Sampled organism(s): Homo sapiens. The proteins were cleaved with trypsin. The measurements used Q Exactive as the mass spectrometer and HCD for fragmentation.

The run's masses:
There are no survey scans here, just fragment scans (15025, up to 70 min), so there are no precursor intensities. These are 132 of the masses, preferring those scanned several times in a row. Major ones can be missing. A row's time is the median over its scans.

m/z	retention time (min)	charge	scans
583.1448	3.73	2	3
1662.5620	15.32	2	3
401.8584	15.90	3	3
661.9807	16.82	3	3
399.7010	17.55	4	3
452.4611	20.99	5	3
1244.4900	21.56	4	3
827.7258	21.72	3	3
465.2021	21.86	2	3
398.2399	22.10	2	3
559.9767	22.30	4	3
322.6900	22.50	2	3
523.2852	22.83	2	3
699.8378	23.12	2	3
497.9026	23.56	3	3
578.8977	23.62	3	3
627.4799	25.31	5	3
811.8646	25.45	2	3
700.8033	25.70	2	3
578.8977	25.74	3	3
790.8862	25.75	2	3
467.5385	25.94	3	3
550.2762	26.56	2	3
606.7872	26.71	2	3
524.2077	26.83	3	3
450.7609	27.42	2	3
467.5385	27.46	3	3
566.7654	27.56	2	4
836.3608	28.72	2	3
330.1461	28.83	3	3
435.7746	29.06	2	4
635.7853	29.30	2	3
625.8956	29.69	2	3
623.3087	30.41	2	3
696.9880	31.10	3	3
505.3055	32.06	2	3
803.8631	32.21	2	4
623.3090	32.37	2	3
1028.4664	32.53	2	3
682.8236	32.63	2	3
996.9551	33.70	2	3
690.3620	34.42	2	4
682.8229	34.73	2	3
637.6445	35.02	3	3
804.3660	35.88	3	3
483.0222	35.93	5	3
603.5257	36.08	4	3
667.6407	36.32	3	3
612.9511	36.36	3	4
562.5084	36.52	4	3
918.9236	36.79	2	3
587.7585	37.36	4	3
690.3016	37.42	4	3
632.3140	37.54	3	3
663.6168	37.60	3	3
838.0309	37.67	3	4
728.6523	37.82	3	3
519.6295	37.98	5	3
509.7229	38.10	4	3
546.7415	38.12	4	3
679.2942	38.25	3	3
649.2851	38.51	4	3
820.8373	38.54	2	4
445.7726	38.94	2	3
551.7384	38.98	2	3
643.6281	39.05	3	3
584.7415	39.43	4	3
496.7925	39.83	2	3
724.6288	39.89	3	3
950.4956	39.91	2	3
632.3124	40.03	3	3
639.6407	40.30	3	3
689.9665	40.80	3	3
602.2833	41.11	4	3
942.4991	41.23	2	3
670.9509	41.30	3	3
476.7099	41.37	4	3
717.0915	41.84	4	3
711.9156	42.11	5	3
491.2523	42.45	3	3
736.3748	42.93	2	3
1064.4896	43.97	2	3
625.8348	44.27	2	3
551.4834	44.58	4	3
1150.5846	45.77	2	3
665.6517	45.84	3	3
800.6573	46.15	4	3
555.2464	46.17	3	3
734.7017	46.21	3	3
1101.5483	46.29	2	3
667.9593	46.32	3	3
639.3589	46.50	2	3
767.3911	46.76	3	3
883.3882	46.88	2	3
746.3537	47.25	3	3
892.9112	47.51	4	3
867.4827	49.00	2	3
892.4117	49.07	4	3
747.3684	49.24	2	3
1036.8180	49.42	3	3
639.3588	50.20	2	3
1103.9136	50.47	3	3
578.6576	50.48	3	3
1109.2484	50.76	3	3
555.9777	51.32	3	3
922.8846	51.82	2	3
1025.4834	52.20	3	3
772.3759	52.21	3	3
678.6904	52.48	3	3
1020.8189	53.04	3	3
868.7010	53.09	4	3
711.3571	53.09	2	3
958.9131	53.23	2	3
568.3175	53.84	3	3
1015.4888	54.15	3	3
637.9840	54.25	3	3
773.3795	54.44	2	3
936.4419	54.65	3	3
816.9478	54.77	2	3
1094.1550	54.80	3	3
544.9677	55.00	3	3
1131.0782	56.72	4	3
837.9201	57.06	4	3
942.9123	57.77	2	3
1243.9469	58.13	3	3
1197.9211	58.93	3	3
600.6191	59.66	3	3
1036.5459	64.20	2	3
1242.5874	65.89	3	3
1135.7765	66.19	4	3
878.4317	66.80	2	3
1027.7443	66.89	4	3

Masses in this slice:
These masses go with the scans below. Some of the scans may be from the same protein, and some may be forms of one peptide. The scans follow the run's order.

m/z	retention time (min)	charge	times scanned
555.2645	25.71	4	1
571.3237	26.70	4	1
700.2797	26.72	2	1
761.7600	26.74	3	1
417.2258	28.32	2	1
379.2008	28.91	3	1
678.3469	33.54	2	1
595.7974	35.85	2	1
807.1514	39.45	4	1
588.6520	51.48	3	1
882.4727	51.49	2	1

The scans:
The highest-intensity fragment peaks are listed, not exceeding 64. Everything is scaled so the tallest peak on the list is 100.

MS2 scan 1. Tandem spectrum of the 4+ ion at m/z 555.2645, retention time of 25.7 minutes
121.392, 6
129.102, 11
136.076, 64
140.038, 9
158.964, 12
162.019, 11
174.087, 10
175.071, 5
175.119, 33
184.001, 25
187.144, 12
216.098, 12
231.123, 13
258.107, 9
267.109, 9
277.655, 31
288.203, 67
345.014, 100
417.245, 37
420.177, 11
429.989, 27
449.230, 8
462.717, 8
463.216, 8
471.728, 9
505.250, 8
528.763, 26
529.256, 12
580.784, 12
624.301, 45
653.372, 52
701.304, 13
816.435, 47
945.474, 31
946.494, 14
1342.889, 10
Rank 1: NSKHEC[Carbamidomethyl]TLSSQEYVHELR with an M+1 precursor
Posterior probability: 99%
Protein: Protein diaphanous homolog 2 (DIAPH2, O60879)
Fragment ions:
121.392, 6 ?
129.102, 11 ?
136.076, 64 imm. Y
140.038, 9 ?
158.964, 12 ?
162.019, 11 ?
174.087, 10 a2+
175.071, 5 int SS
175.119, 33 y1+
184.001, 25 ?
187.144, 12 ?
216.098, 12 int SQ
231.123, 13 ?
258.107, 9 int QE
267.109, 9 int HE
277.655, 31 y4++
288.203, 67 y2+
345.014, 100 ?
417.245, 37 y3+
420.177, 11 b7-H2O++
429.989, 27 ?
449.230, 8 ?
462.717, 8 ?
463.216, 8 ?
471.728, 9 ?
505.250, 8 ?
528.763, 26 y8-NH3++
529.256, 12 ?
580.784, 12 y9++
624.301, 45 y10++
653.372, 52 y5+
701.304, 13 b12++
816.435, 47 y6+
945.474, 31 y7+
946.494, 14 ?
1342.889, 10 ?

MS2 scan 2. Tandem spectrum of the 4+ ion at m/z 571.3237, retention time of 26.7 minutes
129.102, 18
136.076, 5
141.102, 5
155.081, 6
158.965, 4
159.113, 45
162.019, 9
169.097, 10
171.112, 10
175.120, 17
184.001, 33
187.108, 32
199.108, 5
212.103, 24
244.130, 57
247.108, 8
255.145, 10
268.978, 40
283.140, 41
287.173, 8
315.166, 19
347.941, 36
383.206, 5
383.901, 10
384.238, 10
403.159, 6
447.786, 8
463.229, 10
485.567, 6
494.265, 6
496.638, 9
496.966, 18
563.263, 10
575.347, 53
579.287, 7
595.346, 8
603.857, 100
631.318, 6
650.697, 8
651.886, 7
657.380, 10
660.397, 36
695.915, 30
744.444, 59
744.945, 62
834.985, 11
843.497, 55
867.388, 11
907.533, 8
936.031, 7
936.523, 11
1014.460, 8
Rank 1: SVGAPGGAPTPALGPSAPQKPLRR
Posterior probability: 99%
Protein: NHS-like protein 3 (NHSL3, Q9P206)
Fragment ions:
129.102, 18 ?
136.076, 5 ?
141.102, 5 ?
155.081, 6 int PG
158.965, 4 ?
159.113, 45 a2+
162.019, 9 ?
169.097, 10 b2-H2O+
171.112, 10 int LG
175.120, 17 y1+
184.001, 33 ?
187.108, 32 b2+
199.108, 5 int PT
212.103, 24 int PGG
244.130, 57 b3+
247.108, 8 ?
255.145, 10 ?
268.978, 40 ?
283.140, 41 int GAPG
287.173, 8 a4+
315.166, 19 b4+
347.941, 36 ?
383.206, 5 ?
383.901, 10 y10+++
384.238, 10 y10+++ isotope
403.159, 6 ?
447.786, 8 y7++
463.229, 10 ?
485.567, 6 ?
494.265, 6 ?
496.638, 9 y14+++
496.966, 18 ?
563.263, 10 ?
575.347, 53 y10++
579.287, 7 b8-H2O+
595.346, 8 y11-NH3++
603.857, 100 y11++
631.318, 6 ?
650.697, 8 ?
651.886, 7 y12-NH3++
657.380, 10 ?
660.397, 36 y12++
695.915, 30 y13++
744.444, 59 y14++
744.945, 62 y14++ isotope
834.985, 11 y16-NH3++
843.497, 55 y16++
867.388, 11 ?
907.533, 8 y18++
936.031, 7 y19++
936.523, 11 ?
1014.460, 8 ?

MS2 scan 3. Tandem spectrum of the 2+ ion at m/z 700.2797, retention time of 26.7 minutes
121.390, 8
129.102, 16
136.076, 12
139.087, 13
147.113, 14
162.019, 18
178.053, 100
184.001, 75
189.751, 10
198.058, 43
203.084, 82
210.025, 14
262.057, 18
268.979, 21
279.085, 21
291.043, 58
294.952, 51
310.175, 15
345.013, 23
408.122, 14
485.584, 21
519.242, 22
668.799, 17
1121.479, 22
Rank 1: MM[Oxidation]EDMNLNEEK
Posterior probability: 65%
Could also be: M[Oxidation]MEDMNLNEEK - 25%
Localization is not certain.
Protein: Protein diaphanous homolog 2 (DIAPH2, O60879)
Fragment ions, taking the likeliest candidate:
121.390, 8 ?
129.102, 16 y1-H2O+
136.076, 12 ?
139.087, 13 ?
147.113, 14 y1+
162.019, 18 ?
178.053, 100 ?
184.001, 75 ?
189.751, 10 ?
198.058, 43 ?
203.084, 82 ?
210.025, 14 ?
262.057, 18 ?
268.979, 21 ?
279.085, 21 b2+
291.043, 58 ?
294.952, 51 ?
310.175, 15 ?
345.013, 23 ?
408.122, 14 b3+
485.584, 21 ?
519.242, 22 y4+
668.799, 17 ?
1121.479, 22 y9+

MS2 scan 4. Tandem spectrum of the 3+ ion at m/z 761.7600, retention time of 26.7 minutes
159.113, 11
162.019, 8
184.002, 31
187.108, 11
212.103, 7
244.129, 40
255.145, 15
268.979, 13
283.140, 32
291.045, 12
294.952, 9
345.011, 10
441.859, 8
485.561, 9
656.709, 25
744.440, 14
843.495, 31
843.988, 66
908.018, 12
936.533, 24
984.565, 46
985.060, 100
Rank 1: SVGAPGGAPTPALGPSAPQ[Deamidated]KPLRR
Posterior probability: 45%
Could also be: SVGAPGGAPTPALGPSAPQKPLRR with an M+1 precursor - 10%; none of these - 45%
Deamidation and a 13C precursor both add about 1 Da.
Protein: NHS-like protein 3 (NHSL3, Q9P206), if the peptide is right
Fragment ions, taking the likeliest candidate:
159.113, 11 a2+
162.019, 8 ?
184.002, 31 ?
187.108, 11 b2+
212.103, 7 int PGG
244.129, 40 b3+
255.145, 15 ?
268.979, 13 ?
283.140, 32 int GAPG
291.045, 12 ?
294.952, 9 ?
345.011, 10 ?
441.859, 8 ?
485.561, 9 ?
656.709, 25 ?
744.440, 14 ?
843.495, 31 ?
843.988, 66 y16++
908.018, 12 y18++
936.533, 24 y19++
984.565, 46 ?
985.060, 100 y20++

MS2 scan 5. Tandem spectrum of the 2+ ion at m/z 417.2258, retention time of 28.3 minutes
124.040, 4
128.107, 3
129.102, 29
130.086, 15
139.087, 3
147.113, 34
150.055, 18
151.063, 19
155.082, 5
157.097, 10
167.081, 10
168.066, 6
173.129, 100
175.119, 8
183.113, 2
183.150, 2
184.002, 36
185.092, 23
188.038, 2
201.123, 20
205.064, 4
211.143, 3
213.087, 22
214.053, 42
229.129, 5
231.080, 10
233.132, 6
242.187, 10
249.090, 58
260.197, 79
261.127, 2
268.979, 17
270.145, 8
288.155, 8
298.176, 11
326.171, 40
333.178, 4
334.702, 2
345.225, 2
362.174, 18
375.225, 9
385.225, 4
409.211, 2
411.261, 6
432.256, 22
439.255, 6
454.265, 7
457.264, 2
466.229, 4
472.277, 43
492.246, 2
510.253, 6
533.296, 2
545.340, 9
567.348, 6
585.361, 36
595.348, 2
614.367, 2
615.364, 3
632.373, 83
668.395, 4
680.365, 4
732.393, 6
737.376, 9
Rank 1: TM[Oxidation]LPDLK
Posterior probability: 99%
Protein: Protein diaphanous homolog 2 (DIAPH2, O60879)
Fragment ions:
124.040, 4 ?
128.107, 3 ?
129.102, 29 y1-H2O+
130.086, 15 y1-NH3+
139.087, 3 ?
147.113, 34 y1+
150.055, 18 ?
151.063, 19 ?
155.082, 5 ?
157.097, 10 ?
167.081, 10 ?
168.066, 6 ?
173.129, 100 ?
175.119, 8 ?
183.113, 2 ?
183.150, 2 ?
184.002, 36 ?
185.092, 23 b2-CH4SO+
188.038, 2 ?
201.123, 20 ?
205.064, 4 ?
211.143, 3 ?
213.087, 22 ?
214.053, 42 ?
229.129, 5 ?
231.080, 10 b2-H2O+
233.132, 6 ?
242.187, 10 y2-H2O+
249.090, 58 b2+
260.197, 79 y2+
261.127, 2 ?
268.979, 17 ?
270.145, 8 ?
288.155, 8 ?
298.176, 11 b3-CH4SO+
326.171, 40 int LPD
333.178, 4 ?
334.702, 2 ?
345.225, 2 ?
362.174, 18 b3+
375.225, 9 y3+
385.225, 4 parent-CH4SO++
409.211, 2 ?
411.261, 6 ?
432.256, 22 ?
439.255, 6 int LPDL
454.265, 7 y4-H2O+
457.264, 2 ?
466.229, 4 ?
472.277, 43 y4+
492.246, 2 ?
510.253, 6 b5-CH4SO+
533.296, 2 ?
545.340, 9 ?
567.348, 6 y5-H2O+
585.361, 36 y5+
595.348, 2 ?
614.367, 2 ?
615.364, 3 ?
632.373, 83 ?
668.395, 4 y6-CH4SO+
680.365, 4 ?
732.393, 6 y6+
737.376, 9 ?

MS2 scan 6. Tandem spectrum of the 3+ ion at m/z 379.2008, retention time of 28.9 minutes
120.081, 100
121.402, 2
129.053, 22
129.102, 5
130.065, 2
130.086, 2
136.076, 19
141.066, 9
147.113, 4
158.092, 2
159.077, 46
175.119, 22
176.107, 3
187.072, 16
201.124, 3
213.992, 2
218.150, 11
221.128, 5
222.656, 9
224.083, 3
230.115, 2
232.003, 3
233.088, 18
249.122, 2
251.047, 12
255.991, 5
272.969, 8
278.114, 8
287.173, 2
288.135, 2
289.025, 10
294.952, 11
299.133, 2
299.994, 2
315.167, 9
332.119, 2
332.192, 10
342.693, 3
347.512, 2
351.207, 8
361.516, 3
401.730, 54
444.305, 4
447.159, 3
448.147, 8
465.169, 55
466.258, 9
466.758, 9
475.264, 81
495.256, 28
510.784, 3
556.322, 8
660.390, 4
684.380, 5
Rank 1: DAFTQELRR
Posterior probability: 99%
Protein: Protein NCBP2AS2 (NCBP2AS2, Q69YL0)
Fragment ions:
120.081, 100 imm. F
121.402, 2 ?
129.053, 22 ?
129.102, 5 ?
130.065, 2 ?
130.086, 2 ?
136.076, 19 ?
141.066, 9 ?
147.113, 4 ?
158.092, 2 y1-NH3+
159.077, 46 a2+
175.119, 22 y1+
176.107, 3 ?
187.072, 16 b2+
201.124, 3 ?
213.992, 2 ?
218.150, 11 ?
221.128, 5 int FT-CO
222.656, 9 y3++
224.083, 3 ?
230.115, 2 int TQ
232.003, 3 ?
233.088, 18 ?
249.122, 2 int FT
251.047, 12 ?
255.991, 5 ?
272.969, 8 ?
278.114, 8 ?
287.173, 2 ?
288.135, 2 ?
289.025, 10 ?
294.952, 11 ?
299.133, 2 ?
299.994, 2 ?
315.167, 9 ?
332.119, 2 ?
332.192, 10 ?
342.693, 3 y5-NH3++
347.512, 2 ?
351.207, 8 y5++
361.516, 3 ?
401.730, 54 y6++
444.305, 4 y3+
447.159, 3 ?
448.147, 8 ?
465.169, 55 ?
466.258, 9 y7-H2O++
466.758, 9 y7-H2O++ isotope
475.264, 81 y7++
495.256, 28 ?
510.784, 3 y8++
556.322, 8 y4-NH3+
660.390, 4 ?
684.380, 5 y5-NH3+

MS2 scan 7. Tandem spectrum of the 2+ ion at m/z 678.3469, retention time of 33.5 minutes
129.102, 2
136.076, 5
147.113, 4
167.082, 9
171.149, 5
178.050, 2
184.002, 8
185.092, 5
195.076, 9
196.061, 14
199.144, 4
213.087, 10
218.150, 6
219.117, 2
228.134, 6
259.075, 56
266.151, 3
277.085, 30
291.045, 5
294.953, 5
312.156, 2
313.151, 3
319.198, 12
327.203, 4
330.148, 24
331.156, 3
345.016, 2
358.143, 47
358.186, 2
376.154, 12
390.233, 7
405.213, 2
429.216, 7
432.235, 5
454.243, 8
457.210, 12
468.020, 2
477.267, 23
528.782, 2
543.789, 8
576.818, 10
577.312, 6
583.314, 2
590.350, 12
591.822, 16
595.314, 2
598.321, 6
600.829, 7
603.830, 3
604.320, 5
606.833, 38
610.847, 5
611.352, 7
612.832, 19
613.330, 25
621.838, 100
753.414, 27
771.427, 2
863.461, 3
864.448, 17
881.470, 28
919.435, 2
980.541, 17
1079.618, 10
Rank 1: EM[Oxidation]VVQYISATAK
Posterior probability: 99%
Protein: Protein diaphanous homolog 2 (DIAPH2, O60879)
Fragment ions:
129.102, 2 y1-H2O+
136.076, 5 imm. Y
147.113, 4 y1+
167.082, 9 ?
171.149, 5 int VV-CO
178.050, 2 ?
184.002, 8 ?
185.092, 5 ?
195.076, 9 ?
196.061, 14 ?
199.144, 4 int VV
213.087, 10 b2-CH4SO+
218.150, 6 y2+
219.117, 2 ?
228.134, 6 int VQ
259.075, 56 b2-H2O+
266.151, 3 ?
277.085, 30 b2+
291.045, 5 ?
294.953, 5 ?
312.156, 2 b3-CH4SO+
313.151, 3 ?
319.198, 12 y3+
327.203, 4 int VVQ
330.148, 24 ?
331.156, 3 ?
345.016, 2 ?
358.143, 47 b3-H2O+
358.186, 2 ?
376.154, 12 b3+
390.233, 7 y4+
405.213, 2 int QYI
429.216, 7 ?
432.235, 5 y8-H2O++
454.243, 8 ?
457.210, 12 b4-H2O+
468.020, 2 ?
477.267, 23 y5+
528.782, 2 ?
543.789, 8 ?
576.818, 10 ?
577.312, 6 ?
583.314, 2 ?
590.350, 12 y6+
591.822, 16 ?
595.314, 2 ?
598.321, 6 ?
600.829, 7 ?
603.830, 3 ?
604.320, 5 ?
606.833, 38 ?
610.847, 5 ?
611.352, 7 ?
612.832, 19 ?
613.330, 25 ?
621.838, 100 ?
753.414, 27 y7+
771.427, 2 ?
863.461, 3 y8-H2O+
864.448, 17 y8-NH3+
881.470, 28 y8+
919.435, 2 ?
980.541, 17 y9+
1079.618, 10 y10+

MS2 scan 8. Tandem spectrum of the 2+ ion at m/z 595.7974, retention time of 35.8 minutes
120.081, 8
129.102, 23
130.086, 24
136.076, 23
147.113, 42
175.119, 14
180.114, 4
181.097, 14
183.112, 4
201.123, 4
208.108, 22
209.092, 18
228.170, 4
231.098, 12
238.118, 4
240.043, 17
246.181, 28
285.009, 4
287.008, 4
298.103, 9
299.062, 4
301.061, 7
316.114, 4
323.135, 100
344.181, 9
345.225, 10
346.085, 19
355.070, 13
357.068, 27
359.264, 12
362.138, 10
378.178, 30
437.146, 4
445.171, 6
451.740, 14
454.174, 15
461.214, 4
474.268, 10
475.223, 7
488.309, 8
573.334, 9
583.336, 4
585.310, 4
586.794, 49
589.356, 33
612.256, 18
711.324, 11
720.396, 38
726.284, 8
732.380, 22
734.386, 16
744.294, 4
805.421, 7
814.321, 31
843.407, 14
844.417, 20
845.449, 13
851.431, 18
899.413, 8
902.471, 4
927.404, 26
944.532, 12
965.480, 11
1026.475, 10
Rank 1: QPNMMTEIVK
Posterior probability: 99%
Protein: Protein diaphanous homolog 2 (DIAPH2, O60879)
Fragment ions:
120.081, 8 ?
129.102, 23 y1-H2O+
130.086, 24 y1-NH3+
136.076, 23 ?
147.113, 42 y1+
175.119, 14 ?
180.114, 4 ?
181.097, 14 ?
183.112, 4 ?
201.123, 4 ?
208.108, 22 b2-H2O+
209.092, 18 b2-NH3+
228.170, 4 y2-H2O+
231.098, 12 int TE
238.118, 4 ?
240.043, 17 ?
246.181, 28 y2+
285.009, 4 ?
287.008, 4 ?
298.103, 9 ?
299.062, 4 ?
301.061, 7 ?
316.114, 4 ?
323.135, 100 b3-NH3+
344.181, 9 int TEI
345.225, 10 ?
346.085, 19 ?
355.070, 13 ?
357.068, 27 ?
359.264, 12 y3+
362.138, 10 int MTE
378.178, 30 ?
437.146, 4 ?
445.171, 6 ?
451.740, 14 ?
454.174, 15 b4-NH3+
461.214, 4 ?
474.268, 10 ?
475.223, 7 int MTEI
488.309, 8 y4+
573.334, 9 ?
583.336, 4 ?
585.310, 4 ?
586.794, 49 parent-H2O++
589.356, 33 y5+
612.256, 18 ?
711.324, 11 ?
720.396, 38 y6+
726.284, 8 ?
732.380, 22 ?
734.386, 16 ?
744.294, 4 ?
805.421, 7 ?
814.321, 31 b7-H2O+
843.407, 14 ?
844.417, 20 ?
845.449, 13 ?
851.431, 18 y7+
899.413, 8 ?
902.471, 4 ?
927.404, 26 b8-H2O+
944.532, 12 ?
965.480, 11 y8+
1026.475, 10 b9-H2O+

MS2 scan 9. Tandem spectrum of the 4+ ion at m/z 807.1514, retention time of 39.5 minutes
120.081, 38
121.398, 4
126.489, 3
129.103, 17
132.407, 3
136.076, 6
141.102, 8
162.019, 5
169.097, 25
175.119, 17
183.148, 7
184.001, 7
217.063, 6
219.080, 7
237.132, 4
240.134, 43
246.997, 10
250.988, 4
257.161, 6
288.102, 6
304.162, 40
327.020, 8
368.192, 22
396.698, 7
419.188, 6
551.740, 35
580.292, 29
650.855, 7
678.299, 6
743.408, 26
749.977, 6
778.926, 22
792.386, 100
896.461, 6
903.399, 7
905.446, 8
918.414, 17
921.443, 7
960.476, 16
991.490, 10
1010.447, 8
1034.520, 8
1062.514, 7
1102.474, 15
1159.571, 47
Rank 1: EKPLIQHPIDSQVAM[Oxidation]SEFPAAQPLYDER
Posterior probability: 90%
Protein: Protein diaphanous homolog 2 (DIAPH2, O60879)
Fragment ions:
120.081, 38 imm. F
121.398, 4 ?
126.489, 3 ?
129.103, 17 ?
132.407, 3 ?
136.076, 6 imm. Y
141.102, 8 ?
162.019, 5 ?
169.097, 25 b3-H2O++
175.119, 17 y1+
183.148, 7 ?
184.001, 7 ?
217.063, 6 ?
219.080, 7 int AM[Oxidation]
237.132, 4 ?
240.134, 43 b2-H2O+
246.997, 10 ?
250.988, 4 ?
257.161, 6 ?
288.102, 6 ?
304.162, 40 y2+
327.020, 8 ?
368.192, 22 int PAAQ
396.698, 7 y6++
419.188, 6 y3+
551.740, 35 ?
580.292, 29 y10++
650.855, 7 ?
678.299, 6 y5-NH3+
743.408, 26 b13++
749.977, 6 ?
778.926, 22 b14++
792.386, 100 y6+
896.461, 6 ?
903.399, 7 ?
905.446, 8 ?
918.414, 17 ?
921.443, 7 ?
960.476, 16 b17++
991.490, 10 y8+
1010.447, 8 ?
1034.520, 8 ?
1062.514, 7 y9+
1102.474, 15 ?
1159.571, 47 y10+

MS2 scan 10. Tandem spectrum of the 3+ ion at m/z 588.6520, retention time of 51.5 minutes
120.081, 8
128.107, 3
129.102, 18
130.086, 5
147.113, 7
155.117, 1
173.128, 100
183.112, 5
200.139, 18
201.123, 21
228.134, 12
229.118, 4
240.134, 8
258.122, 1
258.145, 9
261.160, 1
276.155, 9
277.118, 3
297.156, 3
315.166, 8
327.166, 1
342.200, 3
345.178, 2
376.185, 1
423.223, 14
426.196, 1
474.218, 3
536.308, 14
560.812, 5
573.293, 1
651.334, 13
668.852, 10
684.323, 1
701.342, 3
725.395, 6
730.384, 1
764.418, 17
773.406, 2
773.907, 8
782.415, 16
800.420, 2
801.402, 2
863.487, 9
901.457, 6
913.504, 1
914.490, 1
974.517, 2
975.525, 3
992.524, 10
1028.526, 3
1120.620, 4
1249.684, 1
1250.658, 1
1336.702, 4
Rank 1: SLNLSEKEVLDLFEK
Posterior probability: 99%
Protein: Protein diaphanous homolog 2 (DIAPH2, O60879)
Fragment ions:
120.081, 8 imm. F
128.107, 3 ?
129.102, 18 y1-H2O+
130.086, 5 y1-NH3+
147.113, 7 y1+
155.117, 1 ?
173.128, 100 a2+
183.112, 5 b2-H2O+
200.139, 18 int LN-CO
201.123, 21 b2+
228.134, 12 int LN
229.118, 4 int EV
240.134, 8 ?
258.122, 1 ?
258.145, 9 y2-H2O+
261.160, 1 int LF
276.155, 9 y2+
277.118, 3 int FE
297.156, 3 b3-H2O+
315.166, 8 b3+
327.166, 1 int SEK-H2O
342.200, 3 int EVL
345.178, 2 int SEK
376.185, 1 int DLF
423.223, 14 y3+
426.196, 1 ?
474.218, 3 int SEKE
536.308, 14 y4+
560.812, 5 y9++
573.293, 1 ?
651.334, 13 y5+
668.852, 10 y11++
684.323, 1 ?
701.342, 3 ?
725.395, 6 y12++
730.384, 1 ?
764.418, 17 y6+
773.406, 2 y13-H2O++
773.907, 8 y13-NH3++
782.415, 16 y13++
800.420, 2 b14-H2O++
801.402, 2 ?
863.487, 9 y7+
901.457, 6 b8+
913.504, 1 ?
914.490, 1 ?
974.517, 2 y8-H2O+
975.525, 3 y8-H2O+ isotope
992.524, 10 y8+
1028.526, 3 ?
1120.620, 4 y9+
1249.684, 1 ?
1250.658, 1 ?
1336.702, 4 y11+

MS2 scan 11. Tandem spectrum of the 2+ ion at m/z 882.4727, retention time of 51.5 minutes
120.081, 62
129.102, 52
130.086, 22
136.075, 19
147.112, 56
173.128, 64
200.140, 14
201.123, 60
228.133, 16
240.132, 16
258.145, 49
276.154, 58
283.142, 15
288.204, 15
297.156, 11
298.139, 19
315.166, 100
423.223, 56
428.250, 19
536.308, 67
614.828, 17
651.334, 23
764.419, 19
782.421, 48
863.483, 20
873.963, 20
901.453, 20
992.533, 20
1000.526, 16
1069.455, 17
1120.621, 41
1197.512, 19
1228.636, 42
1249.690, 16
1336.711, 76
The same neutral mass as scan 10, at another charge and at about the same time. The peaks in common include scan 10's y4+, y5+, y6+, y7+, y8+, y9+, y11+ and y13++.
Rank 1: SLNLSEKEVLDLFEK
Posterior probability: 99%
Protein: Protein diaphanous homolog 2 (DIAPH2, O60879)
Fragment ions:
120.081, 62 imm. F
129.102, 52 y1-H2O+
130.086, 22 y1-NH3+
136.075, 19 ?
147.112, 56 y1+
173.128, 64 a2+
200.140, 14 int LN-CO
201.123, 60 b2+
228.133, 16 int LN
240.132, 16 ?
258.145, 49 y2-H2O+
276.154, 58 y2+
283.142, 15 ?
288.204, 15 ?
297.156, 11 b3-H2O+
298.139, 19 b3-NH3+
315.166, 100 b3+
423.223, 56 y3+
428.250, 19 b4+
536.308, 67 y4+
614.828, 17 b11++
651.334, 23 y5+
764.419, 19 y6+
782.421, 48 y13++
863.483, 20 y7+
873.963, 20 parent-NH3++
901.453, 20 b8+
992.533, 20 y8+
1000.526, 16 b9+
1069.455, 17 ?
1120.621, 41 y9+
1197.512, 19 ?
1228.636, 42 b11+
1249.690, 16 ?
1336.711, 76 y11+

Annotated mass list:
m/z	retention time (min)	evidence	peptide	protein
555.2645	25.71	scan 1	NSKHEC[Carbamidomethyl]TLSSQEYVHELR with an M+1 precursor	DIAPH2
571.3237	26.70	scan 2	SVGAPGGAPTPALGPSAPQKPLRR	NHSL3
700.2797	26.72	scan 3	MM[Oxidation]EDMNLNEEK (site uncertain)	DIAPH2
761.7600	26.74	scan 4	SVGAPGGAPTPALGPSAPQ[Deamidated]KPLRR (only a guess)	NHSL3, if the peptide is right
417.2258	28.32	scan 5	TM[Oxidation]LPDLK	DIAPH2
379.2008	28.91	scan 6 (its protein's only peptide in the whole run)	DAFTQELRR	NCBP2AS2 (rests on one peptide)
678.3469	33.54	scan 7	EM[Oxidation]VVQYISATAK	DIAPH2
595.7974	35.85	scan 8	QPNMMTEIVK	DIAPH2
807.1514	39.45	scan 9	EKPLIQHPIDSQVAM[Oxidation]SEFPAAQPLYDER	DIAPH2
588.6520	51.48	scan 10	SLNLSEKEVLDLFEK	DIAPH2
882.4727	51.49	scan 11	SLNLSEKEVLDLFEK	DIAPH2

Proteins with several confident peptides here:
- Scans 1, 3, 5, 7, 8, 9, 10 and 11: 7 peptides of Protein diaphanous homolog 2 (DIAPH2, O60879). These scans cover residues 70-123, 137-148, 154-171, 268-277 and 360-366 of its 1101 residues.